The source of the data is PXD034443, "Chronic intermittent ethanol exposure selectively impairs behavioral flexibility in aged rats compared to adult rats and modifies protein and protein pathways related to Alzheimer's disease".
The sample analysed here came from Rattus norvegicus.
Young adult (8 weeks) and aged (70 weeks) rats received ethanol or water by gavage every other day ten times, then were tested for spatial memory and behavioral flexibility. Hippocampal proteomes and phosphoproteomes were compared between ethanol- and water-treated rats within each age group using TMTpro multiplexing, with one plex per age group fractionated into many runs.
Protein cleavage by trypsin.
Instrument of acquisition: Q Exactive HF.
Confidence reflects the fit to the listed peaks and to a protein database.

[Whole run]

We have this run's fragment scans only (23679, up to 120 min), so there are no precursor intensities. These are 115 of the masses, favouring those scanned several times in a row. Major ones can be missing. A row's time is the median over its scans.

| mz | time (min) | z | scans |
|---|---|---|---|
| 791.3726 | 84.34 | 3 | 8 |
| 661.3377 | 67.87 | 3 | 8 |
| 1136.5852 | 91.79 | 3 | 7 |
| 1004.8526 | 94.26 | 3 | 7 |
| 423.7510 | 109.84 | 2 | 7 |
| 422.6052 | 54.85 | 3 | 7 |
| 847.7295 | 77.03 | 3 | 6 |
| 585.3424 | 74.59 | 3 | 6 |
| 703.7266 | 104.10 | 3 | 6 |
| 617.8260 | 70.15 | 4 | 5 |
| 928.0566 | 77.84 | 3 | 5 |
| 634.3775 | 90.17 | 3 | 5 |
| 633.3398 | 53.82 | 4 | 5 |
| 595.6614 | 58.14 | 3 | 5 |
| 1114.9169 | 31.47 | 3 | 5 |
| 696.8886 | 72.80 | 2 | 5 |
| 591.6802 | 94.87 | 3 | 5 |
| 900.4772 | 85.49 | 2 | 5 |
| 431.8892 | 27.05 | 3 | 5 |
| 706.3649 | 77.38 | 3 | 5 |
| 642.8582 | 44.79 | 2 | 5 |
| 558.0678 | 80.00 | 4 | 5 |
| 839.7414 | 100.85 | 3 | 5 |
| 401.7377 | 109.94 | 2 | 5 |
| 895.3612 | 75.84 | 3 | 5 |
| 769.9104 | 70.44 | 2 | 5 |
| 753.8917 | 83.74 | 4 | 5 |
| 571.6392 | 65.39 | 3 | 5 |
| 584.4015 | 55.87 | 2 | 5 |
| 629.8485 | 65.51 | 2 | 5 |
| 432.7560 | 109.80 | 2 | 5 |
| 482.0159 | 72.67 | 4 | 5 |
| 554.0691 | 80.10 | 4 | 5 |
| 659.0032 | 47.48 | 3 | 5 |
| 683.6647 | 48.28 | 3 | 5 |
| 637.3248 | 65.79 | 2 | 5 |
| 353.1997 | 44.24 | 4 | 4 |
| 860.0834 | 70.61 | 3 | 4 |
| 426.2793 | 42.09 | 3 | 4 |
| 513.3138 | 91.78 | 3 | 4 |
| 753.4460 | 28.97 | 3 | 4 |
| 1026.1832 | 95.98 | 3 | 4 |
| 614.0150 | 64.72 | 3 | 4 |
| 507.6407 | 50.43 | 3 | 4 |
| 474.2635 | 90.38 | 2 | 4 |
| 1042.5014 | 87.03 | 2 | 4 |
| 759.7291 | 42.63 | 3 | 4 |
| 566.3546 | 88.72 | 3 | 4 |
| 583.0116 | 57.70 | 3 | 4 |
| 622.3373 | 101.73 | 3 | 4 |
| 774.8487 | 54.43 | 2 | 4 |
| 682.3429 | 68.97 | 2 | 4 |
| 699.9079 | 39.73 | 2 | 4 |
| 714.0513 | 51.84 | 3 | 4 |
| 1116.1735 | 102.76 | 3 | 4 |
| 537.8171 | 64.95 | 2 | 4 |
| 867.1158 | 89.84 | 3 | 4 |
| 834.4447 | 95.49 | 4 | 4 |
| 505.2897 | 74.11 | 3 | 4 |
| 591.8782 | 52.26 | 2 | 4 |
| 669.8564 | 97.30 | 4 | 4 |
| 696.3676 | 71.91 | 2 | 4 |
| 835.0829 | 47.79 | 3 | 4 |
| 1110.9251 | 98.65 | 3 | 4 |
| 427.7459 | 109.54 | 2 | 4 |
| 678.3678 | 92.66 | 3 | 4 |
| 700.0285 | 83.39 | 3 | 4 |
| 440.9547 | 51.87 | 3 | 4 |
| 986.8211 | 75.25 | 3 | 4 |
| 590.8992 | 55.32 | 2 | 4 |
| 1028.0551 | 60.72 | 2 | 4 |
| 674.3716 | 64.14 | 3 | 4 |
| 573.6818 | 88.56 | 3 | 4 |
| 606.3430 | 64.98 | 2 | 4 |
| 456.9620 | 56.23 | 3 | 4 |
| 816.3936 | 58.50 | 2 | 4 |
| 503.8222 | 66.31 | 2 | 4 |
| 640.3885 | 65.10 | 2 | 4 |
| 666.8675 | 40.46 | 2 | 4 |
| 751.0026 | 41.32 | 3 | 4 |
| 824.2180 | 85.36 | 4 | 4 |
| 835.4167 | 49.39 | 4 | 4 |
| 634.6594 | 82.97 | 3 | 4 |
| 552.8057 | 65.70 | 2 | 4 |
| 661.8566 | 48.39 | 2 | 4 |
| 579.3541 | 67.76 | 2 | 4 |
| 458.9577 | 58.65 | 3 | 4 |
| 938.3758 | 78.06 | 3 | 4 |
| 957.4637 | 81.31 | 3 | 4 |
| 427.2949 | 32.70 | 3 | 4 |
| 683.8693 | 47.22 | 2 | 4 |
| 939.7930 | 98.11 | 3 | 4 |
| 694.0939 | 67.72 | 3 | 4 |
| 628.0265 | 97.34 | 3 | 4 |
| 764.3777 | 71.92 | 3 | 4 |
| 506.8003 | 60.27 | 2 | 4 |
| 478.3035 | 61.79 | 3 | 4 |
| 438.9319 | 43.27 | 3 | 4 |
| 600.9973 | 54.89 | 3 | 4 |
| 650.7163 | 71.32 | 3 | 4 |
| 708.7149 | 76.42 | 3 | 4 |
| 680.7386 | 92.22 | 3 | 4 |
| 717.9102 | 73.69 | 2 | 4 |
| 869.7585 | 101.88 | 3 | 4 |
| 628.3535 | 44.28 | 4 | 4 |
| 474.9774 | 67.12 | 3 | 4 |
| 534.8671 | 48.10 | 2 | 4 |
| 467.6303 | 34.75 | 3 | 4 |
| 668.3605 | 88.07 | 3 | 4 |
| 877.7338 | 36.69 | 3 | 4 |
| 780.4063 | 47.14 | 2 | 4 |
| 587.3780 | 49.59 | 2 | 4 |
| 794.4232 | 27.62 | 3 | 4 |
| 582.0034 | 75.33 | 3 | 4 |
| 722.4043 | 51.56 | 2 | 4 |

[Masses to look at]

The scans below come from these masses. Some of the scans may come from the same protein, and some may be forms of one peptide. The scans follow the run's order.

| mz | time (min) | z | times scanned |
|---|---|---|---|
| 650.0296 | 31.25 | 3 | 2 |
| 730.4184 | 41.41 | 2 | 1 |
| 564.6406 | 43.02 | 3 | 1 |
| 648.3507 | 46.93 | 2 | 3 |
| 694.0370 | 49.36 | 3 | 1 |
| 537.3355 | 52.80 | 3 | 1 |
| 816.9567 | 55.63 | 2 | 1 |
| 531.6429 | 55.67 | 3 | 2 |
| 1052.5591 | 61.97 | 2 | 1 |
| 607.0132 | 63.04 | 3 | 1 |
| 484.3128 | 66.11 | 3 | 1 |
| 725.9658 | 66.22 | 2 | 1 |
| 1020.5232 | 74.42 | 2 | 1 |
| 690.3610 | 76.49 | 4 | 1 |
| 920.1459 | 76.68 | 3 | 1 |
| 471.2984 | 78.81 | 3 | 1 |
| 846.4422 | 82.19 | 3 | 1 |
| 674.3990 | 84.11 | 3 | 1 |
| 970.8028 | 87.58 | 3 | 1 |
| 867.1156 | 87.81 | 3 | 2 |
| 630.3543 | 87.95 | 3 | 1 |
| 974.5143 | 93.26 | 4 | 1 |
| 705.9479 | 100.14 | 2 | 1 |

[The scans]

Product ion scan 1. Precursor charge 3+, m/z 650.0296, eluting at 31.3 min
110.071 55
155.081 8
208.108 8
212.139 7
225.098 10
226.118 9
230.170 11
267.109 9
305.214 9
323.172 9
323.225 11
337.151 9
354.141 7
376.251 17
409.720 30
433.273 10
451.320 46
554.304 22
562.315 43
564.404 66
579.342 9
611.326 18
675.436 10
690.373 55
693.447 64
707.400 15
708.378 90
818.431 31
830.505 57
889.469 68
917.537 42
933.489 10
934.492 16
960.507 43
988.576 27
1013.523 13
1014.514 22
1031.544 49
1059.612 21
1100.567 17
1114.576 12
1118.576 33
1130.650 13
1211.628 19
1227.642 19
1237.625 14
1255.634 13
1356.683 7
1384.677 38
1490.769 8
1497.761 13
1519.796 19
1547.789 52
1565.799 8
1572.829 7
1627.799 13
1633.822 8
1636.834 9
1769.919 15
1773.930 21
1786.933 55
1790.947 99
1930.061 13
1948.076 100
Call: [TMTpro]-AGEQQAAASHELK[TMTpro]
Estimated confidence: 99%
From: Nuclear mitotic apparatus protein 1 (Numa1, F1LW91)
Identified fragments:
110.071 55 imm H
155.081 8 ?
208.108 8 ?
212.139 7 ?
225.098 10 int(SH)
226.118 9 ?
230.170 11 ?
267.109 9 int(HE)
305.214 9 tag ion
323.172 9 ?
323.225 11 ?
337.151 9 ?
354.141 7 int(SHE)
376.251 17 b1
409.720 30 ?
433.273 10 b2
451.320 46 y1
554.304 22 ?
562.315 43 b3
564.404 66 y2
579.342 9 ?
611.326 18 ?
675.436 10 y3-H2O
690.373 55 b4
693.447 64 y3
707.400 15 ?
708.378 90 ?
818.431 31 b5
830.505 57 y4
889.469 68 b6
917.537 42 y5
933.489 10 ?
934.492 16 ?
960.507 43 b7
988.576 27 y6
1013.523 13 ?
1014.514 22 b8-NH3
1031.544 49 b8
1059.612 21 y7
1100.567 17 b9-H2O
1114.576 12 ?
1118.576 33 b9
1130.650 13 y8
1211.628 19 ?
1227.642 19 a10
1237.625 14 b10-H2O
1255.634 13 b10
1356.683 7 a11
1384.677 38 b11
1490.769 8 ?
1497.761 13 b12
1519.796 19 ?
1547.789 52 ?
1565.799 8 ?
1572.829 7 y12
1627.799 13 ?
1633.822 8 ?
1636.834 9 ?
1769.919 15 ?
1773.930 21 ?
1786.933 55 ?
1790.947 99 ?
1930.061 13 ?
1948.076 100 precursor

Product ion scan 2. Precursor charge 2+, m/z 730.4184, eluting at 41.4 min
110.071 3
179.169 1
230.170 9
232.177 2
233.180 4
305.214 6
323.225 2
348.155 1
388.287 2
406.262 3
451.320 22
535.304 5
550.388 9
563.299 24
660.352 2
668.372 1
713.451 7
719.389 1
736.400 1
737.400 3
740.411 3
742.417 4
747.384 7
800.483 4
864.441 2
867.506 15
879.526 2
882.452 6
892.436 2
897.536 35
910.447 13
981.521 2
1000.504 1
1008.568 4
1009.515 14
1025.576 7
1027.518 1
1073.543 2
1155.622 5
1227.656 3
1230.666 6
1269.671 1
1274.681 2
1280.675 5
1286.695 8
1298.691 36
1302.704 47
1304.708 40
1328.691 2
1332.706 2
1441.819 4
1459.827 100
Call: unassigned

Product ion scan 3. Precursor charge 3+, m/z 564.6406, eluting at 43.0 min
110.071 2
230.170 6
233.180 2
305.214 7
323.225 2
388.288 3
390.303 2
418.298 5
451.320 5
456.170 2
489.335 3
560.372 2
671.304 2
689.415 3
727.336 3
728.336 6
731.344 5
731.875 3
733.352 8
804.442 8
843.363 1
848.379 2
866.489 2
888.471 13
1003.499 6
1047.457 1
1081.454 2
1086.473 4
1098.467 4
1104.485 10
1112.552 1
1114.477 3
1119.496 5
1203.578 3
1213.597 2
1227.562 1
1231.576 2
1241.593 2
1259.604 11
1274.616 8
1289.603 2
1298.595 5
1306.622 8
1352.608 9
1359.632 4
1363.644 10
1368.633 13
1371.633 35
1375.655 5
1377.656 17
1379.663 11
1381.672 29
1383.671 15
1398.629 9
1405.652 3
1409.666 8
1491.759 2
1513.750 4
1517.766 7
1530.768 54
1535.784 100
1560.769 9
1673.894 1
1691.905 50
Call: [TMTpro]-LAAEDATNEK[TMTpro], carrying a sodium ion in place of a proton (+21.982 Da) at an undetermined site
Estimated confidence: 40%
From: Neurofilament light polypeptide (Nefl, P19527), if the peptide is right
Identified fragments:
110.071 2 ?
230.170 6 ?
233.180 2 ?
305.214 7 tag ion
323.225 2 ?
388.288 3 ?
390.303 2 a1
418.298 5 b1
451.320 5 y1
456.170 2 ?
489.335 3 b2
560.372 2 b3
671.304 2 ?
689.415 3 b4
727.336 3 ?
728.336 6 ?
731.344 5 ?
731.875 3 ?
733.352 8 ?
804.442 8 ?
843.363 1 ?
848.379 2 ?
866.489 2 y5
888.471 13 ?
1003.499 6 y6
1047.457 1 ?
1081.454 2 ?
1086.473 4 ?
1098.467 4 ?
1104.485 10 ?
1112.552 1 b8
1114.477 3 ?
1119.496 5 ?
1203.578 3 y8
1213.597 2 a9
1227.562 1 ?
1231.576 2 ?
1241.593 2 b9
1259.604 11 ?
1274.616 8 y9
1289.603 2 ?
1298.595 5 ?
1306.622 8 ?
1352.608 9 ?
1359.632 4 ?
1363.644 10 ?
1368.633 13 ?
1371.633 35 ?
1375.655 5 ?
1377.656 17 ?
1379.663 11 ?
1381.672 29 ?
1383.671 15 ?
1398.629 9 ?
1405.652 3 ?
1409.666 8 ?
1491.759 2 ?
1513.750 4 ?
1517.766 7 ?
1530.768 54 ?
1535.784 100 ?
1560.769 9 ?
1673.894 1 ?
1691.905 50 precursor

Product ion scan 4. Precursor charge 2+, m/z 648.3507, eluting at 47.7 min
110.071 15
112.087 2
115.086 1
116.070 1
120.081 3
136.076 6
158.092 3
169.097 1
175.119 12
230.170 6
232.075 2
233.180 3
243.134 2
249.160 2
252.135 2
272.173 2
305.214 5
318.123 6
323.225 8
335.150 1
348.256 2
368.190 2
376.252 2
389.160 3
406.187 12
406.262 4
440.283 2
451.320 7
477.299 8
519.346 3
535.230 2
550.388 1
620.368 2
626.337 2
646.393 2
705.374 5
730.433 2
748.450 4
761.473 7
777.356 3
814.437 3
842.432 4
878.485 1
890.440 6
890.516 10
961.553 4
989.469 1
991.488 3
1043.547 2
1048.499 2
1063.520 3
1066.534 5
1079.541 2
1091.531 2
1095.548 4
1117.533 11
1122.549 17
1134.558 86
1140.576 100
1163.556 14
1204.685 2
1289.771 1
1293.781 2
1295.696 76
Call: [TMTpro]-TLEIEAC[Carbamidomethyl]R
Estimated confidence: 90%
From: Neurofilament light polypeptide (Nefl, P19527)
Identified fragments:
110.071 15 ?
112.087 2 imm R-NH3
115.086 1 ?
116.070 1 ?
120.081 3 ?
136.076 6 ?
158.092 3 y1-NH3
169.097 1 ?
175.119 12 y1
230.170 6 ?
232.075 2 ?
233.180 3 ?
243.134 2 ?
249.160 2 ?
252.135 2 ?
272.173 2 ?
305.214 5 tag ion
318.123 6 y2-NH3
323.225 8 ?
335.150 1 y2
348.256 2 ?
368.190 2 ?
376.252 2 ?
389.160 3 y3-NH3
406.187 12 y3
406.262 4 b1
440.283 2 ?
451.320 7 ?
477.299 8 ?
519.346 3 b2
535.230 2 y4
550.388 1 ?
620.368 2 ?
626.337 2 ?
646.393 2 ?
705.374 5 ?
730.433 2 ?
748.450 4 ?
761.473 7 b4
777.356 3 y6
814.437 3 ?
842.432 4 ?
878.485 1 ?
890.440 6 y7
890.516 10 b5
961.553 4 b6
989.469 1 ?
991.488 3 ?
1043.547 2 ?
1048.499 2 ?
1063.520 3 ?
1066.534 5 ?
1079.541 2 ?
1091.531 2 ?
1095.548 4 ?
1117.533 11 ?
1122.549 17 ?
1134.558 86 ?
1140.576 100 ?
1163.556 14 ?
1204.685 2 ?
1289.771 1 ?
1293.781 2 ?
1295.696 76 precursor

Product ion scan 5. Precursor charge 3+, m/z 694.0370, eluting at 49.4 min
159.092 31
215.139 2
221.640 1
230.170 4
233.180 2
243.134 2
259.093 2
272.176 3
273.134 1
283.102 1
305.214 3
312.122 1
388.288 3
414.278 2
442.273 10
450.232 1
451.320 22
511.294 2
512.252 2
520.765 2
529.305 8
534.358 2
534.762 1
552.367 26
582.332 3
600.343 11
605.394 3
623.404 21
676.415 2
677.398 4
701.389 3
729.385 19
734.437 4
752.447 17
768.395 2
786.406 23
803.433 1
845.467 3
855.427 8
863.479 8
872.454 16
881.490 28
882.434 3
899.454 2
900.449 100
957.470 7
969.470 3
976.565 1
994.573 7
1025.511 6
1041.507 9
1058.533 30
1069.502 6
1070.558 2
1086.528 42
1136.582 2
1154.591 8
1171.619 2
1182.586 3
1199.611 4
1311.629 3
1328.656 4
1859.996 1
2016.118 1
Call: [TMTpro]-HSAEGNWIEEATK[TMTpro]
Estimated confidence: 99%
From: Dynein axonemal light chain 1 (Dnal1, A0A096MJZ0)
Identified fragments:
159.092 31 imm W
215.139 2 int(IE-CO)
221.640 1 b1++
230.170 4 ?
233.180 2 ?
243.134 2 int(IE)
259.093 2 int(EE)
272.176 3 ?
273.134 1 ?
283.102 1 ?
305.214 3 tag ion
312.122 1 ?
388.288 3 ?
414.278 2 a1
442.273 10 b1
450.232 1 ?
451.320 22 y1
511.294 2 b2-H2O
512.252 2 ?
520.765 2 ?
529.305 8 b2
534.358 2 y2-H2O
534.762 1 b7-H2O++
552.367 26 y2
582.332 3 b3-H2O
600.343 11 b3
605.394 3 y3-H2O
623.404 21 y3
676.415 2 ?
677.398 4 ?
701.389 3 a4
729.385 19 b4
734.437 4 y4-H2O
752.447 17 y4
768.395 2 b5-H2O
786.406 23 b5
803.433 1 ?
845.467 3 ?
855.427 8 ?
863.479 8 y5-H2O
872.454 16 a6
881.490 28 y5
882.434 3 b6-H2O
899.454 2 ?
900.449 100 b6
957.470 7 ?
969.470 3 ?
976.565 1 y6-H2O
994.573 7 y6
1025.511 6 ?
1041.507 9 ?
1058.533 30 a7
1069.502 6 b7-NH3
1070.558 2 ?
1086.528 42 b7
1136.582 2 ?
1154.591 8 ?
1171.619 2 a8
1182.586 3 b8-NH3
1199.611 4 b8
1311.629 3 b9-NH3
1328.656 4 b9
1859.996 1 ?
2016.118 1 ?

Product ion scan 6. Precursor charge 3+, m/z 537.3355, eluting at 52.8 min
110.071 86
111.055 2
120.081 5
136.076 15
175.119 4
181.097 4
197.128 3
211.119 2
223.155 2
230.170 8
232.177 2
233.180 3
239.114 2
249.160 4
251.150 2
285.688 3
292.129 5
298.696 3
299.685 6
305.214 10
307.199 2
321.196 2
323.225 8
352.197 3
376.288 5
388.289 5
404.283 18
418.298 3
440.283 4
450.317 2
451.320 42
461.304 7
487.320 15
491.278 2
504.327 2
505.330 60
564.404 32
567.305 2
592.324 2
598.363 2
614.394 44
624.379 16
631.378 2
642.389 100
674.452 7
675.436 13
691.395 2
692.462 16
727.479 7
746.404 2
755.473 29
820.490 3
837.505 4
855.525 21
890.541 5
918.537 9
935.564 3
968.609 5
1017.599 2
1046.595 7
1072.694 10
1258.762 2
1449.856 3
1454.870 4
Call: [TMTpro]-VTHLYQLK[TMTpro]
Estimated confidence: 99%
From: Vacuolar protein sorting-associated protein 11 homolog (Vps11, D3ZTB4)
Identified fragments:
110.071 86 imm H
111.055 2 ?
120.081 5 ?
136.076 15 imm Y
175.119 4 ?
181.097 4 ?
197.128 3 ?
211.119 2 int(TH-CO)
223.155 2 int(HL-CO)
230.170 8 ?
232.177 2 ?
233.180 3 ?
239.114 2 int(TH)
249.160 4 ?
251.150 2 int(HL)
285.688 3 ?
292.129 5 int(YQ)
298.696 3 ?
299.685 6 ?
305.214 10 tag ion
307.199 2 ?
321.196 2 ?
323.225 8 ?
352.197 3 int(THL)
376.288 5 a1
388.289 5 ?
404.283 18 b1
418.298 3 ?
440.283 4 ?
450.317 2 ?
451.320 42 y1
461.304 7 ?
487.320 15 b2-H2O
491.278 2 ?
504.327 2 ?
505.330 60 b2
564.404 32 y2
567.305 2 ?
592.324 2 ?
598.363 2 ?
614.394 44 a3
624.379 16 b3-H2O
631.378 2 ?
642.389 100 b3
674.452 7 y3-H2O
675.436 13 y3-NH3
691.395 2 ?
692.462 16 y3
727.479 7 a4
746.404 2 ?
755.473 29 b4
820.490 3 ?
837.505 4 ?
855.525 21 y4
890.541 5 a5
918.537 9 b5
935.564 3 ?
968.609 5 y5
1017.599 2 ?
1046.595 7 b6
1072.694 10 ?
1258.762 2 ?
1449.856 3 ?
1454.870 4 ?

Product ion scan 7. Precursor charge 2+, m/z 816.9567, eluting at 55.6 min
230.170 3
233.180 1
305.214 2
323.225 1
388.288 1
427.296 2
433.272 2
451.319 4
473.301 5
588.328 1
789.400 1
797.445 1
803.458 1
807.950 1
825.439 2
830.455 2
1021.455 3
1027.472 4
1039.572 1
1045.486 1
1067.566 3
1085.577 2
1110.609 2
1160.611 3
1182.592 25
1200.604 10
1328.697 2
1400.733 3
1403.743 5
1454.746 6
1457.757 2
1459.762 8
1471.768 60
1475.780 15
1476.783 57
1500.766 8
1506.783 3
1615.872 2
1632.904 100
Call: [TMTpro]-QLQELEDK[TMTpro] with a sodium ion in place of a proton (+21.982 Da); the site is not settled
Estimated confidence: 40%
From: Neurofilament light polypeptide (Nefl, P19527), if the peptide is right
Identified fragments:
230.170 3 ?
233.180 1 ?
305.214 2 tag ion
323.225 1 ?
388.288 1 ?
427.296 2 ?
433.272 2 b1
451.319 4 y1
473.301 5 ?
588.328 1 ?
789.400 1 ?
797.445 1 ?
803.458 1 b4
807.950 1 precursor-H2O++
825.439 2 ?
830.455 2 y4
1021.455 3 ?
1027.472 4 ?
1039.572 1 a6
1045.486 1 ?
1067.566 3 b6
1085.577 2 ?
1110.609 2 ?
1160.611 3 ?
1182.592 25 b7
1200.604 10 ?
1328.697 2 ?
1400.733 3 ?
1403.743 5 ?
1454.746 6 ?
1457.757 2 ?
1459.762 8 ?
1471.768 60 ?
1475.780 15 ?
1476.783 57 ?
1500.766 8 ?
1506.783 3 ?
1615.872 2 ?
1632.904 100 precursor

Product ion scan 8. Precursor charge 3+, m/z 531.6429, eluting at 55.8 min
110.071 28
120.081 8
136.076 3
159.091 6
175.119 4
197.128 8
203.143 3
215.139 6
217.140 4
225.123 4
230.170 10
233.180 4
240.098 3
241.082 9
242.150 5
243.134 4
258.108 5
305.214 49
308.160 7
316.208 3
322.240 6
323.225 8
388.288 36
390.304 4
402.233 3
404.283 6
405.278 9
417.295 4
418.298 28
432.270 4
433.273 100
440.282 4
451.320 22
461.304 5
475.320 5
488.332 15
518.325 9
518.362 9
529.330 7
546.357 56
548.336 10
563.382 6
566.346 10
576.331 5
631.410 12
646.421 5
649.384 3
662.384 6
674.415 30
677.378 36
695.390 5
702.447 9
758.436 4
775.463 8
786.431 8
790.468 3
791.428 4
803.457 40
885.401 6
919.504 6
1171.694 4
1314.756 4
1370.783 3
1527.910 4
Call: unknown

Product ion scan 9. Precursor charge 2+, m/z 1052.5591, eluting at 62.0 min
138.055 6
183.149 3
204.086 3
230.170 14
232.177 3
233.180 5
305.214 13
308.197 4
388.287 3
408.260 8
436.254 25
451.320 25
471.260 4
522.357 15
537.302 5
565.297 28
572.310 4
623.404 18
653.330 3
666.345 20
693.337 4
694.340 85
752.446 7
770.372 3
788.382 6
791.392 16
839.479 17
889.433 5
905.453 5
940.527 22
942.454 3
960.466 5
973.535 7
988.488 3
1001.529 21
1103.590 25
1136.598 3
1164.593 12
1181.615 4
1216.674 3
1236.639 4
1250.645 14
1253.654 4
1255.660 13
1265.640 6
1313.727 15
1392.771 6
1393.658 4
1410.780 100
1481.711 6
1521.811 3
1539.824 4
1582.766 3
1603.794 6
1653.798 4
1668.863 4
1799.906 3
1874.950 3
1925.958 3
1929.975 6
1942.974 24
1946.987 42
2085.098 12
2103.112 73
Call: [TMTpro]-MEEPPIYTSETAK[TMTpro]
Estimated confidence: 99%
From: Cilia- and flagella-associated protein 36 (Cfap36, Q4V8E4)
Identified fragments:
138.055 6 ?
183.149 3 ?
204.086 3 ?
230.170 14 ?
232.177 3 ?
233.180 5 ?
305.214 13 tag ion
308.197 4 int(PPI)
388.287 3 ?
408.260 8 a1
436.254 25 b1
451.320 25 y1
471.260 4 int(PPIY)
522.357 15 y2
537.302 5 a2
565.297 28 b2
572.310 4 int(PPIYT)
623.404 18 y3
653.330 3 ?
666.345 20 a3
693.337 4 ?
694.340 85 b3
752.446 7 y4
770.372 3 ?
788.382 6 ?
791.392 16 b4
839.479 17 y5
889.433 5 ?
905.453 5 ?
940.527 22 y6
942.454 3 ?
960.466 5 ?
973.535 7 a6
988.488 3 ?
1001.529 21 b6
1103.590 25 y7
1136.598 3 a7
1164.593 12 b7
1181.615 4 ?
1216.674 3 y8
1236.639 4 ?
1250.645 14 ?
1253.654 4 ?
1255.660 13 ?
1265.640 6 b8
1313.727 15 y9
1392.771 6 y10-H2O
1393.658 4 ?
1410.780 100 y10
1481.711 6 b10
1521.811 3 y11-H2O
1539.824 4 y11
1582.766 3 b11
1603.794 6 ?
1653.798 4 b12
1668.863 4 y12
1799.906 3 ?
1874.950 3 ?
1925.958 3 ?
1929.975 6 ?
1942.974 24 ?
1946.987 42 ?
2085.098 12 ?
2103.112 73 ?

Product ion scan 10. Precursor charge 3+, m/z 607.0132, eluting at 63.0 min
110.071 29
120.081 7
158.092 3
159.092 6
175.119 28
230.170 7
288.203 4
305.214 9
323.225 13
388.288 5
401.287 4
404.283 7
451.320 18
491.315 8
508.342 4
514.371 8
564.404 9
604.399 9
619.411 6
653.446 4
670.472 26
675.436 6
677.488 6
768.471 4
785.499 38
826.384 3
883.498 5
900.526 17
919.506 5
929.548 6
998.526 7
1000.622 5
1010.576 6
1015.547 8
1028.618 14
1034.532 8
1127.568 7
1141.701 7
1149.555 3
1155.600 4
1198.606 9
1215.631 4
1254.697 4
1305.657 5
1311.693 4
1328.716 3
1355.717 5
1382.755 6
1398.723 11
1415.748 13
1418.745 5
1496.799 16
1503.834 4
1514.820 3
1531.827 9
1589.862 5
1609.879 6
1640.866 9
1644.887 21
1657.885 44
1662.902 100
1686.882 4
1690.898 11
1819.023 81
Call: [TMTpro]-VSLAEDDDRLIIR
Estimated confidence: 99%
From: Seizure related 6 homolog (Sez6, A0A8I5ZN57)
Identified fragments:
110.071 29 ?
120.081 7 ?
158.092 3 y1-NH3
159.092 6 ?
175.119 28 y1
230.170 7 ?
288.203 4 y2
305.214 9 tag ion
323.225 13 ?
388.288 5 ?
401.287 4 y3
404.283 7 b1
451.320 18 ?
491.315 8 b2
508.342 4 ?
514.371 8 y4
564.404 9 ?
604.399 9 b3
619.411 6 ?
653.446 4 y5-NH3
670.472 26 y5
675.436 6 b4
677.488 6 ?
768.471 4 y6-NH3
785.499 38 y6
826.384 3 ?
883.498 5 y7-NH3
900.526 17 y7
919.506 5 b6
929.548 6 ?
998.526 7 y8-NH3
1000.622 5 ?
1010.576 6 ?
1015.547 8 y8
1028.618 14 ?
1034.532 8 b7
1127.568 7 y9-NH3
1141.701 7 ?
1149.555 3 b8
1155.600 4 ?
1198.606 9 y10-NH3
1215.631 4 y10
1254.697 4 ?
1305.657 5 b9
1311.693 4 y11-NH3
1328.716 3 y11
1355.717 5 ?
1382.755 6 ?
1398.723 11 y12-NH3
1415.748 13 y12
1418.745 5 b10
1496.799 16 ?
1503.834 4 a11
1514.820 3 ?
1531.827 9 b11
1589.862 5 ?
1609.879 6 ?
1640.866 9 ?
1644.887 21 ?
1657.885 44 ?
1662.902 100 ?
1686.882 4 ?
1690.898 11 ?
1819.023 81 precursor

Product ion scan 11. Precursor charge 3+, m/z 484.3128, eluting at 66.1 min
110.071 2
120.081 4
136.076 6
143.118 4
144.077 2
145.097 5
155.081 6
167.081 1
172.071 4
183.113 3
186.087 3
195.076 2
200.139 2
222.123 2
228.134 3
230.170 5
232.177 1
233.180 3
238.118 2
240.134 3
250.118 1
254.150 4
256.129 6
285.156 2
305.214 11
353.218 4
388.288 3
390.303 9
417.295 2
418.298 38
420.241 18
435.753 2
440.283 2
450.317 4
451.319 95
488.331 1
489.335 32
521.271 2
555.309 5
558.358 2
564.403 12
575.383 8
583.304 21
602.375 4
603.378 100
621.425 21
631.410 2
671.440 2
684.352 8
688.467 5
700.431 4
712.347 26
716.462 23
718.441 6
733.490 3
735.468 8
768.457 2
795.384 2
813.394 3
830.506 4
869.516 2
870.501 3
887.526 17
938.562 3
Call: [TMTpro]-IANLNGLK[TMTpro]
Estimated confidence: 99%
From: Dynein axonemal light chain 1 (Dnal1, A0A096MJZ0)
Identified fragments:
110.071 2 ?
120.081 4 ?
136.076 6 ?
143.118 4 ?
144.077 2 int(NG-CO)
145.097 5 ?
155.081 6 ?
167.081 1 ?
172.071 4 int(NG)
183.113 3 ?
186.087 3 int(AN)
195.076 2 ?
200.139 2 int(NL-CO)
222.123 2 ?
228.134 3 int(NL)
230.170 5 ?
232.177 1 ?
233.180 3 ?
238.118 2 ?
240.134 3 ?
250.118 1 ?
254.150 4 ?
256.129 6 ?
285.156 2 int(LNG)
305.214 11 tag ion
353.218 4 ?
388.288 3 ?
390.303 9 a1
417.295 2 ?
418.298 38 b1
420.241 18 ?
435.753 2 ?
440.283 2 ?
450.317 4 ?
451.319 95 y1
488.331 1 ?
489.335 32 b2
521.271 2 ?
555.309 5 ?
558.358 2 ?
564.403 12 y2
575.383 8 a3
583.304 21 ?
602.375 4 ?
603.378 100 b3
621.425 21 y3
631.410 2 ?
671.440 2 ?
684.352 8 ?
688.467 5 a4
700.431 4 ?
712.347 26 ?
716.462 23 b4
718.441 6 y4-NH3
733.490 3 ?
735.468 8 y4
768.457 2 ?
795.384 2 ?
813.394 3 ?
830.506 4 b5
869.516 2 b6-H2O
870.501 3 b6-NH3
887.526 17 b6
938.562 3 ?

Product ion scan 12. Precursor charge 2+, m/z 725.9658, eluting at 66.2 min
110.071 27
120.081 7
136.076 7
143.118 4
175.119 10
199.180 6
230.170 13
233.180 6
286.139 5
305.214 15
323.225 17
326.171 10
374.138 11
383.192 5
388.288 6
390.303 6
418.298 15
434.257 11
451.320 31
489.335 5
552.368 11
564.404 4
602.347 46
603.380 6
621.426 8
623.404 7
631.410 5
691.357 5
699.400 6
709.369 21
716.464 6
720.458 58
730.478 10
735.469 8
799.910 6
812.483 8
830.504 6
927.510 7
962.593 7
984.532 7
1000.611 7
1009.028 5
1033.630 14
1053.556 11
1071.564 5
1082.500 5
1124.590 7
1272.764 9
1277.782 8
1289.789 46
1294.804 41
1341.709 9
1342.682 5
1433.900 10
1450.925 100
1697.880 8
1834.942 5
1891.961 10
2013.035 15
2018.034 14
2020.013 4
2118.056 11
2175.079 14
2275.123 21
The same neutral mass as scan 11, at another charge and at about the same time. Shared peaks include that scan's b2, b3, b4, b5, y1, y2, y3 and y4.
Call: [TMTpro]-IANLNGLK[TMTpro]
Estimated confidence: 99%
From: Dynein axonemal light chain 1 (Dnal1, A0A096MJZ0)
Identified fragments:
110.071 27 ?
120.081 7 ?
136.076 7 ?
143.118 4 ?
175.119 10 ?
199.180 6 ?
230.170 13 ?
233.180 6 ?
286.139 5 ?
305.214 15 tag ion
323.225 17 ?
326.171 10 ?
374.138 11 ?
383.192 5 ?
388.288 6 ?
390.303 6 a1
418.298 15 b1
434.257 11 ?
451.320 31 y1
489.335 5 b2
552.368 11 ?
564.404 4 y2
602.347 46 ?
603.380 6 b3
621.426 8 y3
623.404 7 ?
631.410 5 ?
691.357 5 ?
699.400 6 ?
709.369 21 ?
716.464 6 b4
720.458 58 ?
730.478 10 ?
735.469 8 y4
799.910 6 ?
812.483 8 ?
830.504 6 b5
927.510 7 ?
962.593 7 y6
984.532 7 ?
1000.611 7 b7
1009.028 5 ?
1033.630 14 y7
1053.556 11 ?
1071.564 5 ?
1082.500 5 ?
1124.590 7 ?
1272.764 9 ?
1277.782 8 ?
1289.789 46 ?
1294.804 41 ?
1341.709 9 ?
1342.682 5 ?
1433.900 10 ?
1450.925 100 precursor
1697.880 8 ?
1834.942 5 ?
1891.961 10 ?
2013.035 15 ?
2018.034 14 ?
2020.013 4 ?
2118.056 11 ?
2175.079 14 ?
2275.123 21 ?

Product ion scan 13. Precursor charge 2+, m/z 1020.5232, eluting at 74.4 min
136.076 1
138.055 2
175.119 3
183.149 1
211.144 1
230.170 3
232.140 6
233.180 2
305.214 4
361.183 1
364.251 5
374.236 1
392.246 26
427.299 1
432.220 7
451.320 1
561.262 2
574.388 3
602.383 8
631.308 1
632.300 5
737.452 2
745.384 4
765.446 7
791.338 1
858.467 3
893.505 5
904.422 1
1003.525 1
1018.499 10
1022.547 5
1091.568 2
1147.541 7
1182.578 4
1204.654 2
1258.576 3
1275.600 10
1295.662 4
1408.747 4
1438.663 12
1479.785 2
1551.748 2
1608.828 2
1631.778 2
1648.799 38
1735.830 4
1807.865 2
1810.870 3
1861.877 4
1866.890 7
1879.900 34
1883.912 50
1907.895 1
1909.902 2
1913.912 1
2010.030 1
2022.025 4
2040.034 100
Call: [TMTpro]-SPLYQEC[Carbamidomethyl]LLAEAEGR
Estimated confidence: 99%
From: Regulator of G-protein signaling 14 (Rgs14, O08773)
Identified fragments:
136.076 1 imm Y
138.055 2 ?
175.119 3 y1
183.149 1 int(PL-CO)
211.144 1 int(PL)
230.170 3 ?
232.140 6 y2
233.180 2 ?
305.214 4 tag ion
361.183 1 y3
364.251 5 a1
374.236 1 ?
392.246 26 b1
427.299 1 ?
432.220 7 y4
451.320 1 ?
561.262 2 y5
574.388 3 a3
602.383 8 b3
631.308 1 int(PLYQE)
632.300 5 y6
737.452 2 a4
745.384 4 y7
765.446 7 b4
791.338 1 int(PLYQEC[Carbamidomethyl])
858.467 3 y8
893.505 5 b5
904.422 1 ?
1003.525 1 ?
1018.499 10 y9
1022.547 5 b6
1091.568 2 ?
1147.541 7 y10
1182.578 4 b7
1204.654 2 ?
1258.576 3 y11-NH3
1275.600 10 y11
1295.662 4 b8
1408.747 4 b9
1438.663 12 y12
1479.785 2 b10
1551.748 2 y13
1608.828 2 b11
1631.778 2 y14-NH3
1648.799 38 y14
1735.830 4 ?
1807.865 2 ?
1810.870 3 ?
1861.877 4 ?
1866.890 7 ?
1879.900 34 ?
1883.912 50 ?
1907.895 1 ?
1909.902 2 ?
1913.912 1 ?
2010.030 1 ?
2022.025 4 ?
2040.034 100 precursor

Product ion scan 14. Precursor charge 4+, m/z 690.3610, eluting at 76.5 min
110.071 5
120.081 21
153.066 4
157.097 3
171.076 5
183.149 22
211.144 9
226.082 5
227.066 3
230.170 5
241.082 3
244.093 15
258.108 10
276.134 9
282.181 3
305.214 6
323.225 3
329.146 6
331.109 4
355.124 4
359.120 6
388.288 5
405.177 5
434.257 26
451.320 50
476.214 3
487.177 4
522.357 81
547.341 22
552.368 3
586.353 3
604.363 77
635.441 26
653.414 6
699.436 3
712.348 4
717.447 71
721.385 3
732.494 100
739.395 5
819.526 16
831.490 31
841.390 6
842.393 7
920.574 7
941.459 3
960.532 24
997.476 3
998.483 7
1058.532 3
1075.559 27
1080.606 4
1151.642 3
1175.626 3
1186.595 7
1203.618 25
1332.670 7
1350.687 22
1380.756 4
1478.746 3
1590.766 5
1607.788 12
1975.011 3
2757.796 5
Call: [TMTpro]-EIGINEDQFQEAC[Carbamidomethyl]TSPLAK[TMTpro]
Estimated confidence: 99%
From: Cilia- and flagella-associated protein 36 (Cfap36, Q4V8E4)
Identified fragments:
110.071 5 ?
120.081 21 imm F
153.066 4 ?
157.097 3 ?
171.076 5 ?
183.149 22 int(PL-CO)
211.144 9 int(PL)
226.082 5 int(NE-H2O)
227.066 3 ?
230.170 5 ?
241.082 3 ?
244.093 15 int(NE)
258.108 10 int(QE)
276.134 9 int(QF)
282.181 3 int(PLA)
305.214 6 tag ion
323.225 3 ?
329.146 6 int(QEA)
331.109 4 ?
355.124 4 ?
359.120 6 int(NED)
388.288 5 ?
405.177 5 int(FQE)
434.257 26 b1
451.320 50 y1
476.214 3 int(FQEA)
487.177 4 int(NEDQ)
522.357 81 y2
547.341 22 b2
552.368 3 ?
586.353 3 b3-H2O
604.363 77 b3
635.441 26 y3
653.414 6 ?
699.436 3 b4-H2O
712.348 4 ?
717.447 71 b4
721.385 3 ?
732.494 100 y4
739.395 5 ?
819.526 16 y5
831.490 31 b5
841.390 6 ?
842.393 7 ?
920.574 7 y6
941.459 3 ?
960.532 24 b6
997.476 3 ?
998.483 7 ?
1058.532 3 b7-NH3
1075.559 27 b7
1080.606 4 y7
1151.642 3 y8
1175.626 3 a8
1186.595 7 b8-NH3
1203.618 25 b8
1332.670 7 b9-H2O
1350.687 22 b9
1380.756 4 ?
1478.746 3 b10
1590.766 5 b11-NH3
1607.788 12 b11
1975.011 3 ?
2757.796 5 ?

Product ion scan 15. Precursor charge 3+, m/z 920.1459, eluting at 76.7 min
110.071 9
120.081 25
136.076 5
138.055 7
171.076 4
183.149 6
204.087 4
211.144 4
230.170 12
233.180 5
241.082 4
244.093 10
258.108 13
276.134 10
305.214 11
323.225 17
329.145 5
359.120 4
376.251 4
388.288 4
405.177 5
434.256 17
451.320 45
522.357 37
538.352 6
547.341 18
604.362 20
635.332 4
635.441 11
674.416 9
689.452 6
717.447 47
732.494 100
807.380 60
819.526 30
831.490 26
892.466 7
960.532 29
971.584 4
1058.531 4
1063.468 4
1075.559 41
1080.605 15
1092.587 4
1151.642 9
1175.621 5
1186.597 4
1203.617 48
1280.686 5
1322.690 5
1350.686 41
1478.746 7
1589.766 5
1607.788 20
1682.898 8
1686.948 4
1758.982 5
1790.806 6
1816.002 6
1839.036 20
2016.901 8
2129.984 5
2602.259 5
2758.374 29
The same neutral mass as scan 14, at another charge and at about the same time. Recurring here: scan 14's b11, y1, y2, y3, y4, y5, y7 and y8.
Call: [TMTpro]-EIGINEDQFQEAC[Carbamidomethyl]TSPLAK[TMTpro]
Estimated confidence: 99%
From: Cilia- and flagella-associated protein 36 (Cfap36, Q4V8E4)
Identified fragments:
110.071 9 ?
120.081 25 imm F
136.076 5 ?
138.055 7 ?
171.076 4 ?
183.149 6 int(PL-CO)
204.087 4 ?
211.144 4 int(PL)
230.170 12 ?
233.180 5 ?
241.082 4 ?
244.093 10 int(NE)
258.108 13 int(QE)
276.134 10 int(QF)
305.214 11 tag ion
323.225 17 ?
329.145 5 int(QEA)
359.120 4 int(NED)
376.251 4 ?
388.288 4 ?
405.177 5 int(FQE)
434.256 17 b1
451.320 45 y1
522.357 37 y2
538.352 6 ?
547.341 18 b2
604.362 20 b3
635.332 4 ?
635.441 11 y3
674.416 9 ?
689.452 6 a4
717.447 47 b4
732.494 100 y4
807.380 60 ?
819.526 30 y5
831.490 26 b5
892.466 7 ?
960.532 29 b6
971.584 4 ?
1058.531 4 b7-NH3
1063.468 4 ?
1075.559 41 b7
1080.605 15 y7
1092.587 4 ?
1151.642 9 y8
1175.621 5 a8
1186.597 4 b8-NH3
1203.617 48 b8
1280.686 5 y9
1322.690 5 a9
1350.686 41 b9
1478.746 7 b10
1589.766 5 b11-H2O
1607.788 20 b11
1682.898 8 ?
1686.948 4 ?
1758.982 5 ?
1790.806 6 ?
1816.002 6 ?
1839.036 20 ?
2016.901 8 ?
2129.984 5 ?
2602.259 5 ?
2758.374 29 ?

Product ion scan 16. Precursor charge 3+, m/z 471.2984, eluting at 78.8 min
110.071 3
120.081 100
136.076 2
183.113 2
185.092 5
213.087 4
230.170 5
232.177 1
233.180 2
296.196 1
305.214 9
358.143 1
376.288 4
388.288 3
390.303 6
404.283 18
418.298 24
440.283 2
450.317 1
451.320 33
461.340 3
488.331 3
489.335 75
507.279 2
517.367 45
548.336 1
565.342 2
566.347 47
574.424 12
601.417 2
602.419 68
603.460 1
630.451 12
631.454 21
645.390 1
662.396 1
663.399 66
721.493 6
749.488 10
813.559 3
Call: [TMTpro]-LALFPDK[TMTpro]
Estimated confidence: 99%
From: Neuroblastoma suppressor of tumorigenicity 1 (Nbl1, Q06880)
Identified fragments:
110.071 3 ?
120.081 100 imm F
136.076 2 ?
183.113 2 ?
185.092 5 int(PD-CO)
213.087 4 int(PD)
230.170 5 ?
232.177 1 ?
233.180 2 ?
296.196 1 ?
305.214 9 tag ion
358.143 1 ?
376.288 4 ?
388.288 3 ?
390.303 6 a1
404.283 18 ?
418.298 24 b1
440.283 2 ?
450.317 1 ?
451.320 33 y1
461.340 3 a2
488.331 3 ?
489.335 75 b2
507.279 2 ?
517.367 45 ?
548.336 1 y2-H2O
565.342 2 ?
566.347 47 y2
574.424 12 a3
601.417 2 ?
602.419 68 b3
603.460 1 ?
630.451 12 ?
631.454 21 ?
645.390 1 y3-H2O
662.396 1 ?
663.399 66 y3
721.493 6 a4
749.488 10 b4
813.559 3 ?

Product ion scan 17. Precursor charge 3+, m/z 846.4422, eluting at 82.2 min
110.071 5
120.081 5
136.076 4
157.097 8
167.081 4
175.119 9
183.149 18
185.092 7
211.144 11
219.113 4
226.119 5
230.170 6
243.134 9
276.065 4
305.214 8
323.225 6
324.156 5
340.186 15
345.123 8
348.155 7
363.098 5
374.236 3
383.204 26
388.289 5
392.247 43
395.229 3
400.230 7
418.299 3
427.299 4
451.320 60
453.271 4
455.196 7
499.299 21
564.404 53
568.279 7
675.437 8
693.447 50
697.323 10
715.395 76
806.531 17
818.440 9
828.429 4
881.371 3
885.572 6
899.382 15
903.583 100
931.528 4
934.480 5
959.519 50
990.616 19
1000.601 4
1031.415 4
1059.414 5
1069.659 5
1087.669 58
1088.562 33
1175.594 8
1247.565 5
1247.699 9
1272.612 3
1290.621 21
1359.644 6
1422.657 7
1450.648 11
Call: [TMTpro]-SPPEMLESDC[Carbamidomethyl]PSPLELK[TMTpro]
Estimated confidence: 99%
From: Dual specificity calcium/calmodulin-dependent 3',5'-cyclic nucleotide phosphodiesterase 1B (Pde1b, Q01066)
Identified fragments:
110.071 5 ?
120.081 5 ?
136.076 4 ?
157.097 8 int(PS-CO)
167.081 4 int(PS-H2O)
175.119 9 ?
183.149 18 int(PL-CO)
185.092 7 int(PS)
211.144 11 int(PL)
219.113 4 ?
226.119 5 ?
230.170 6 ?
243.134 9 int(LE)
276.065 4 int(DC[Carbamidomethyl])
305.214 8 tag ion
323.225 6 ?
324.156 5 int(PPE)
340.186 15 int(PLE)
345.123 8 int(C[Carbamidomethyl]PS)
348.155 7 ?
363.098 5 int(SDC[Carbamidomethyl])
374.236 3 ?
383.204 26 ?
388.289 5 ?
392.247 43 b1
395.229 3 int(PSPL)
400.230 7 ?
418.299 3 ?
427.299 4 ?
451.320 60 y1
453.271 4 int(PLEL)
455.196 7 int(PPEM)
499.299 21 ?
564.404 53 y2
568.279 7 int(PPEML)
675.437 8 y3-H2O
693.447 50 y3
697.323 10 int(PPEMLE)
715.395 76 b4
806.531 17 y4
818.440 9 ?
828.429 4 b5-H2O
881.371 3 ?
885.572 6 y5-H2O
899.382 15 ?
903.583 100 y5
931.528 4 a6
934.480 5 ?
959.519 50 b6
990.616 19 y6
1000.601 4 ?
1031.415 4 ?
1059.414 5 ?
1069.659 5 y7-H2O
1087.669 58 y7
1088.562 33 b7
1175.594 8 b8
1247.565 5 ?
1247.699 9 y8
1272.612 3 b9-H2O
1290.621 21 b9
1359.644 6 ?
1422.657 7 a10
1450.648 11 b10

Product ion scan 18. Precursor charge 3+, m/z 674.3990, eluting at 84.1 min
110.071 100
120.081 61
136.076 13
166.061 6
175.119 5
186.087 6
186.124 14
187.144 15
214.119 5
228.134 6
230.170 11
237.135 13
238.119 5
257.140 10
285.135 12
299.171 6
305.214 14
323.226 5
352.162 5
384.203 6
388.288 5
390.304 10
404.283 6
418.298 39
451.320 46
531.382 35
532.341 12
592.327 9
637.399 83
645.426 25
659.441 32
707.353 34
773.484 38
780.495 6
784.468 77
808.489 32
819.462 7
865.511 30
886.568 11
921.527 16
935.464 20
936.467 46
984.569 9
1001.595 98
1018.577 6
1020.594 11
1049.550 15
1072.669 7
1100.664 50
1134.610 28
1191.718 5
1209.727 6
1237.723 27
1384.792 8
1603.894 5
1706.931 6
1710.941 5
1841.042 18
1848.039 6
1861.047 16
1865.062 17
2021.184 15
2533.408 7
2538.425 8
Call: [TMTpro]-IIQNLDVHFWK[TMTpro]
Estimated confidence: 99%
From: Hormone-sensitive lipase (Lipe, P15304)
Identified fragments:
110.071 100 imm H
120.081 61 imm F
136.076 13 ?
166.061 6 ?
175.119 5 ?
186.087 6 ?
186.124 14 ?
187.144 15 ?
214.119 5 ?
228.134 6 int(NL)
230.170 11 ?
237.135 13 int(VH)
238.119 5 ?
257.140 10 int(HF-CO)
285.135 12 int(HF)
299.171 6 ?
305.214 14 tag ion
323.226 5 ?
352.162 5 int(DVH)
384.203 6 int(VHF)
388.288 5 ?
390.304 10 a1
404.283 6 ?
418.298 39 b1
451.320 46 y1
531.382 35 b2
532.341 12 ?
592.327 9 ?
637.399 83 y2
645.426 25 ?
659.441 32 b3
707.353 34 ?
773.484 38 b4
780.495 6 ?
784.468 77 y3
808.489 32 ?
819.462 7 ?
865.511 30 ?
886.568 11 b5
921.527 16 y4
935.464 20 ?
936.467 46 ?
984.569 9 b6-NH3
1001.595 98 b6
1018.577 6 ?
1020.594 11 y5
1049.550 15 ?
1072.669 7 a7
1100.664 50 b7
1134.610 28 ?
1191.718 5 ?
1209.727 6 a8
1237.723 27 b8
1384.792 8 b9
1603.894 5 y10
1706.931 6 ?
1710.941 5 ?
1841.042 18 ?
1848.039 6 ?
1861.047 16 ?
1865.062 17 ?
2021.184 15 precursor
2533.408 7 ?
2538.425 8 ?

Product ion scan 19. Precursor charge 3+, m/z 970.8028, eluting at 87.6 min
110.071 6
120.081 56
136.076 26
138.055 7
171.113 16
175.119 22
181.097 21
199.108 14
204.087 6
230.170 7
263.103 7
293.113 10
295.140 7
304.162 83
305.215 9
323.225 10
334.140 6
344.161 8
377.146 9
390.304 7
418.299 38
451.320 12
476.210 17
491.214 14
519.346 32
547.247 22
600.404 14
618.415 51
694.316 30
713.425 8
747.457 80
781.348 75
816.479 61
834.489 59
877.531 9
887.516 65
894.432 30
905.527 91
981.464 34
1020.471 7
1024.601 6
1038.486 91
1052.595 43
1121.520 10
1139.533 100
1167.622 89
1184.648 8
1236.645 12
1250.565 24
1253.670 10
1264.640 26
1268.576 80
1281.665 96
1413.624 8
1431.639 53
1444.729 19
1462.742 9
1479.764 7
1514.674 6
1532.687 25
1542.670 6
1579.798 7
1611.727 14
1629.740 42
Call: [TMTpro]-ITVESAFDNPTYETGSLSFAGDER
Estimated confidence: 99%
From: Seizure related 6 homolog (Sez6, A0A8I5ZN57)
Identified fragments:
110.071 6 ?
120.081 56 imm F
136.076 26 imm Y
138.055 7 ?
171.113 16 int(PT-CO)
175.119 22 y1
181.097 21 int(PT-H2O)
199.108 14 int(PT)
204.087 6 ?
230.170 7 ?
263.103 7 int(FD)
293.113 10 int(YE)
295.140 7 ?
304.162 83 y2
305.215 9 tag ion
323.225 10 ?
334.140 6 int(AFD)
344.161 8 ?
377.146 9 int(FDN)
390.304 7 a1
418.299 38 b1
451.320 12 ?
476.210 17 y4
491.214 14 int(PTYE)
519.346 32 b2
547.247 22 y5
600.404 14 b3-H2O
618.415 51 b3
694.316 30 y6
713.425 8 ?
747.457 80 b4
781.348 75 y7
816.479 61 b5-H2O
834.489 59 b5
877.531 9 a6
887.516 65 b6-H2O
894.432 30 y8
905.527 91 b6
981.464 34 y9
1020.471 7 y10-H2O
1024.601 6 a7
1038.486 91 y10
1052.595 43 b7
1121.520 10 y11-H2O
1139.533 100 y11
1167.622 89 b8
1184.648 8 ?
1236.645 12 ?
1250.565 24 y12-H2O
1253.670 10 a9
1264.640 26 b9-NH3
1268.576 80 y12
1281.665 96 b9
1413.624 8 y13-H2O
1431.639 53 y13
1444.729 19 ?
1462.742 9 b11-NH3
1479.764 7 b11
1514.674 6 y14-H2O
1532.687 25 y14
1542.670 6 ?
1579.798 7 ?
1611.727 14 y15-H2O
1629.740 42 y15

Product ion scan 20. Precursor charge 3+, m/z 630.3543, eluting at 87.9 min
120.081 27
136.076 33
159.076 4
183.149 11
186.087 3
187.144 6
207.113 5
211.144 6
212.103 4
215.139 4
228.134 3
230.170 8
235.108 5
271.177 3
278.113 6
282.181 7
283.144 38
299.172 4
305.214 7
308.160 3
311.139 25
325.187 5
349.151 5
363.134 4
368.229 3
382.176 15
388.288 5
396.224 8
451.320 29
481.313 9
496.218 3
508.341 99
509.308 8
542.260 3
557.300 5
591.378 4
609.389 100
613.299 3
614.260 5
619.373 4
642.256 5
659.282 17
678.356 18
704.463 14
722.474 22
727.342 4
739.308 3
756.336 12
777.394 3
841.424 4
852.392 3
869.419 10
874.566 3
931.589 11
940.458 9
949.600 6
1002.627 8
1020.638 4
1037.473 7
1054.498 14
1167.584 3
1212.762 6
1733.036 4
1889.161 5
Call: FYAYNPLAGGLLTGK[TMTpro]
Estimated confidence: 99%
From: Aflatoxin B1 aldehyde reductase member 2 (Akr7a2, Q8CG45)
Identified fragments:
120.081 27 imm F
136.076 33 imm Y
159.076 4 int(TG)
183.149 11 int(PL-CO)
186.087 3 int(AGG)
187.144 6 int(LT-CO)
207.113 5 int(YA-CO)
211.144 6 int(PL)
212.103 4 int(NP)
215.139 4 int(LT)
228.134 3 int(GGL)
230.170 8 ?
235.108 5 int(YA)
271.177 3 ?
278.113 6 int(YN)
282.181 7 int(PLA)
283.144 38 a2
299.172 4 int(LAGG)
305.214 7 tag ion
308.160 3 ?
311.139 25 b2
325.187 5 int(NPL)
349.151 5 int(AYN)
363.134 4 ?
368.229 3 ?
382.176 15 b3
388.288 5 ?
396.224 8 int(NPLA)
451.320 29 y1
481.313 9 ?
496.218 3 ?
508.341 99 y2
509.308 8 int(PLAGGL)
542.260 3 ?
557.300 5 ?
591.378 4 y3-H2O
609.389 100 y3
613.299 3 ?
614.260 5 ?
619.373 4 ?
642.256 5 b5-NH3
659.282 17 b5
678.356 18 ?
704.463 14 y4-H2O
722.474 22 y4
727.342 4 ?
739.308 3 b6-NH3
756.336 12 b6
777.394 3 ?
841.424 4 a7
852.392 3 b7-NH3
869.419 10 b7
874.566 3 y6-H2O
931.589 11 y7-H2O
940.458 9 b8
949.600 6 y7
1002.627 8 y8-H2O
1020.638 4 y8
1037.473 7 b10-NH3
1054.498 14 b10
1167.584 3 b11
1212.762 6 y10-H2O
1733.036 4 ?
1889.161 5 ?

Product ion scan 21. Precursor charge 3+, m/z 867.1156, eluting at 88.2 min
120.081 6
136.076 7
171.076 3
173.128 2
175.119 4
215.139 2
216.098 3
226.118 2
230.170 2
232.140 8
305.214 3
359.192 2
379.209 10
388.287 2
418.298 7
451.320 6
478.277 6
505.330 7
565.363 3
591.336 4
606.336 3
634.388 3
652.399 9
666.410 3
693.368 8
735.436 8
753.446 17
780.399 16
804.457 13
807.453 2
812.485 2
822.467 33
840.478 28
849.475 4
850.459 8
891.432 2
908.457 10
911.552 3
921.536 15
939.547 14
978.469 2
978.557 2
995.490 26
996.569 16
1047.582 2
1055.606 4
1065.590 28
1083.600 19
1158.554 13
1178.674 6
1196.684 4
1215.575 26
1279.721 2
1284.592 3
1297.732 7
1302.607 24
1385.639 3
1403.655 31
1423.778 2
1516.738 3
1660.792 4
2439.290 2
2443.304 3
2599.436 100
Call: [TMTpro]-LSFTSVGSITSGYSQSSQVFGR
Estimated confidence: 99%
From: Neurofilament light polypeptide (Nefl, P19527)
Identified fragments:
120.081 6 imm F
136.076 7 imm Y
171.076 3 ?
173.128 2 ?
175.119 4 y1
215.139 2 int(IT)
216.098 3 int(SQ)
226.118 2 ?
230.170 2 ?
232.140 8 y2
305.214 3 tag ion
359.192 2 int(GSIT)
379.209 10 y3
388.287 2 ?
418.298 7 b1
451.320 6 ?
478.277 6 y4
505.330 7 b2
565.363 3 ?
591.336 4 ?
606.336 3 y5
634.388 3 b3-H2O
652.399 9 b3
666.410 3 ?
693.368 8 y6
735.436 8 b4-H2O
753.446 17 b4
780.399 16 y7
804.457 13 ?
807.453 2 ?
812.485 2 a5
822.467 33 b5-H2O
840.478 28 b5
849.475 4 ?
850.459 8 ?
891.432 2 y8-NH3
908.457 10 y8
911.552 3 a6
921.536 15 b6-H2O
939.547 14 b6
978.469 2 y9-NH3
978.557 2 b7-H2O
995.490 26 y9
996.569 16 b7
1047.582 2 ?
1055.606 4 a8
1065.590 28 b8-H2O
1083.600 19 b8
1158.554 13 y10
1178.674 6 b9-H2O
1196.684 4 b9
1215.575 26 y11
1279.721 2 b10-H2O
1284.592 3 y12-H2O
1297.732 7 b10
1302.607 24 y12
1385.639 3 y13-H2O
1403.655 31 y13
1423.778 2 b12-H2O
1516.738 3 y14
1660.792 4 y16
2439.290 2 ?
2443.304 3 ?
2599.436 100 ?

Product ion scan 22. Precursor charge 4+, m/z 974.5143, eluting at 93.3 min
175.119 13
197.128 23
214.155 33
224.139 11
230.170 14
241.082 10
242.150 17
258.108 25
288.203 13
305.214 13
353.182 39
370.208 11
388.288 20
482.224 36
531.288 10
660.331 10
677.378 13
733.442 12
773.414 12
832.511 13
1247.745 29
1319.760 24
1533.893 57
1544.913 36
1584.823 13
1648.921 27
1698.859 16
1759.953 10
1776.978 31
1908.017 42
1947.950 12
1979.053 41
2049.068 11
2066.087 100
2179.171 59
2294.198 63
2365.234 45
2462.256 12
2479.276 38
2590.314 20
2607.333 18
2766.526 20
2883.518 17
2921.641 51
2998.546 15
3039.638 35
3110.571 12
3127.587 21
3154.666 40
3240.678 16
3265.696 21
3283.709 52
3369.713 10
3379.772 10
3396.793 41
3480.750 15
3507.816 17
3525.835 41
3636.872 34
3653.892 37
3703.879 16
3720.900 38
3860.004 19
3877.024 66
Call: QLQELEDK[TMTpro]QNADISAMQDTINK[TMTpro]LENELR
Estimated confidence: 99%
From: Neurofilament light polypeptide (Nefl, P19527)
Identified fragments:
175.119 13 y1
197.128 23 ?
214.155 33 a2
224.139 11 b2-H2O
230.170 14 ?
241.082 10 ?
242.150 17 b2
258.108 25 int(QE)
288.203 13 y2
305.214 13 tag ion
353.182 39 b3-NH3
370.208 11 b3
388.288 20 ?
482.224 36 b4-NH3
531.288 10 y4
660.331 10 y5
677.378 13 int(EDK[TMTpro])
733.442 12 ?
773.414 12 y6
832.511 13 ?
1247.745 29 ?
1319.760 24 y8
1533.893 57 y10
1544.913 36 ?
1584.823 13 b11-NH3
1648.921 27 y11
1698.859 16 b12-H2O
1759.953 10 y12-NH3
1776.978 31 y12
1908.017 42 y13
1947.950 12 ?
1979.053 41 y14
2049.068 11 y15-NH3
2066.087 100 y15
2179.171 59 y16
2294.198 63 y17
2365.234 45 y18
2462.256 12 y19-NH3
2479.276 38 y19
2590.314 20 y20-NH3
2607.333 18 y20
2766.526 20 ?
2883.518 17 ?
2921.641 51 ?
2998.546 15 ?
3039.638 35 y21
3110.571 12 ?
3127.587 21 ?
3154.666 40 y22
3240.678 16 ?
3265.696 21 y23-H2O
3283.709 52 y23
3369.713 10 ?
3379.772 10 y24-NH3
3396.793 41 y24
3480.750 15 ?
3507.816 17 y25-H2O
3525.835 41 y25
3636.872 34 y26-NH3
3653.892 37 y26
3703.879 16 b27-NH3
3720.900 38 b27
3860.004 19 ?
3877.024 66 ?

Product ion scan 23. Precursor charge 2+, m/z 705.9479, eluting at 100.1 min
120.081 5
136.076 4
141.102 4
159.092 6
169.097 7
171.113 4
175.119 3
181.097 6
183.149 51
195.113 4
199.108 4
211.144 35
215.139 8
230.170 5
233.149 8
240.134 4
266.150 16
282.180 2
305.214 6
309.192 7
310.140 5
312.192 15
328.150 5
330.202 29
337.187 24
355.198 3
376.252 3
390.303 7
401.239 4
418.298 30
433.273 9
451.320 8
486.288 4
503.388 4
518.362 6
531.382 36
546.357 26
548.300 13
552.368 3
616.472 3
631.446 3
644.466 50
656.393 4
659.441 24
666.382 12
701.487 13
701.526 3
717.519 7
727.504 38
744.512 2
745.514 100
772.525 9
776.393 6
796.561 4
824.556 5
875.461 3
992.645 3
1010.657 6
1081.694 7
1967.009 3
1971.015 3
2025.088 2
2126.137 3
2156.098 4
Call: [TMTpro]-LILTPPAAPLT
Estimated confidence: 99%
From: Hormone-sensitive lipase (Lipe, P15304)
Identified fragments:
120.081 5 ?
136.076 4 ?
141.102 4 int(PA-CO)
159.092 6 ?
169.097 7 int(PA)
171.113 4 int(TP-CO)
175.119 3 ?
181.097 6 int(TP-H2O)
183.149 51 int(PL-CO)
195.113 4 int(PP)
199.108 4 int(TP)
211.144 35 int(PL)
215.139 8 y2-H2O
230.170 5 ?
233.149 8 y2
240.134 4 int(PAA)
266.150 16 int(PPA)
282.180 2 int(APL)
305.214 6 tag ion
309.192 7 ?
310.140 5 ?
312.192 15 y3-H2O
328.150 5 ?
330.202 29 y3
337.187 24 int(PPAA)
355.198 3 ?
376.252 3 ?
390.303 7 a1
401.239 4 y4
418.298 30 b1
433.273 9 ?
451.320 8 ?
486.288 4 ?
503.388 4 a2
518.362 6 ?
531.382 36 b2
546.357 26 ?
548.300 13 ?
552.368 3 ?
616.472 3 a3
631.446 3 ?
644.466 50 b3
656.393 4 ?
659.441 24 ?
666.382 12 y7
701.487 13 ?
701.526 3 ?
717.519 7 a4
727.504 38 b4-H2O
744.512 2 ?
745.514 100 b4
772.525 9 ?
776.393 6 ?
796.561 4 ?
824.556 5 b5-H2O
875.461 3 ?
992.645 3 b7-H2O
1010.657 6 b7
1081.694 7 b8
1967.009 3 ?
1971.015 3 ?
2025.088 2 ?
2126.137 3 ?
2156.098 4 ?

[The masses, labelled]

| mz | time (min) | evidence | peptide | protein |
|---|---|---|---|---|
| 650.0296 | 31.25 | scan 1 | [TMTpro]-AGEQQAAASHELK[TMTpro] | Numa1 |
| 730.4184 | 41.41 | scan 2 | not assigned | - |
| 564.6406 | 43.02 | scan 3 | [TMTpro]-LAAEDATNEK[TMTpro], carrying a sodium ion in place of a proton (+21.982 Da) at an undetermined site (only a guess) | Nefl, if the peptide is right |
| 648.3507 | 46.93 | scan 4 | [TMTpro]-TLEIEAC[Carbamidomethyl]R | Nefl |
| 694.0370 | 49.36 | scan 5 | [TMTpro]-HSAEGNWIEEATK[TMTpro] | Dnal1 |
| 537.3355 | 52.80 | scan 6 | [TMTpro]-VTHLYQLK[TMTpro] | Vps11 |
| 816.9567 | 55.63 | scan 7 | [TMTpro]-QLQELEDK[TMTpro] plus a sodium ion in place of a proton (+21.982 Da), site not determined (only a guess) | Nefl, if the peptide is right |
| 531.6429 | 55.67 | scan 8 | not assigned | - |
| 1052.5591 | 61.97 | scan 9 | [TMTpro]-MEEPPIYTSETAK[TMTpro] | Cfap36 |
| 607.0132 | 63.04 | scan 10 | [TMTpro]-VSLAEDDDRLIIR | Sez6 |
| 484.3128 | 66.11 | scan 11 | [TMTpro]-IANLNGLK[TMTpro] | Dnal1 |
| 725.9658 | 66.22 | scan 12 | [TMTpro]-IANLNGLK[TMTpro] | Dnal1 |
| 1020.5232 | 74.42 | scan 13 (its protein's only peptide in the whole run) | [TMTpro]-SPLYQEC[Carbamidomethyl]LLAEAEGR | Rgs14 (rests on one peptide) |
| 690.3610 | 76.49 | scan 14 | [TMTpro]-EIGINEDQFQEAC[Carbamidomethyl]TSPLAK[TMTpro] | Cfap36 |
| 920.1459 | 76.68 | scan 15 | [TMTpro]-EIGINEDQFQEAC[Carbamidomethyl]TSPLAK[TMTpro] | Cfap36 |
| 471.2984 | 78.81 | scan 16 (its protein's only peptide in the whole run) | [TMTpro]-LALFPDK[TMTpro] | Nbl1 (rests on one peptide) |
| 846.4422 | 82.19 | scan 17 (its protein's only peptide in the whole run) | [TMTpro]-SPPEMLESDC[Carbamidomethyl]PSPLELK[TMTpro] | Pde1b (rests on one peptide) |
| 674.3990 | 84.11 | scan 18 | [TMTpro]-IIQNLDVHFWK[TMTpro] | Lipe |
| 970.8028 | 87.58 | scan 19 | [TMTpro]-ITVESAFDNPTYETGSLSFAGDER | Sez6 |
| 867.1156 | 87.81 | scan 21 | [TMTpro]-LSFTSVGSITSGYSQSSQVFGR | Nefl |
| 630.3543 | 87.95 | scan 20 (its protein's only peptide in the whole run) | FYAYNPLAGGLLTGK[TMTpro] | Akr7a2 (rests on one peptide) |
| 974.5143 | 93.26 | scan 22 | QLQELEDK[TMTpro]QNADISAMQDTINK[TMTpro]LENELR | Nefl |
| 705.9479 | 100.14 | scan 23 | [TMTpro]-LILTPPAAPLT | Lipe |

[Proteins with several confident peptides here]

- Scans 4, 21 and 22: 3 peptides of Neurofilament light polypeptide (Nefl, P19527). These scans cover residues 317-324, 333-360 and 401-422 of its 542 residues. Scans 3 and 7 may belong here too.
- Scans 5, 11 and 12: 2 peptides of Dynein axonemal light chain 1 (Dnal1, A0A096MJZ0). These scans cover residues 63-70 and 156-168 of its 190 residues.
- Scans 9, 14 and 15: 2 peptides of Cilia- and flagella-associated protein 36 (Cfap36, Q4V8E4). These scans cover residues 71-89 and 185-197 of its 343 residues.
- Scans 10 and 19: 2 peptides of Seizure related 6 homolog (Sez6, A0A8I5ZN57). These scans cover residues 460-472 and 955-978 of its 979 residues.
- Scans 18 and 23: 2 peptides of Hormone-sensitive lipase (Lipe, P15304). These scans cover residues 529-539 and 1058-1068 of its 1068 residues.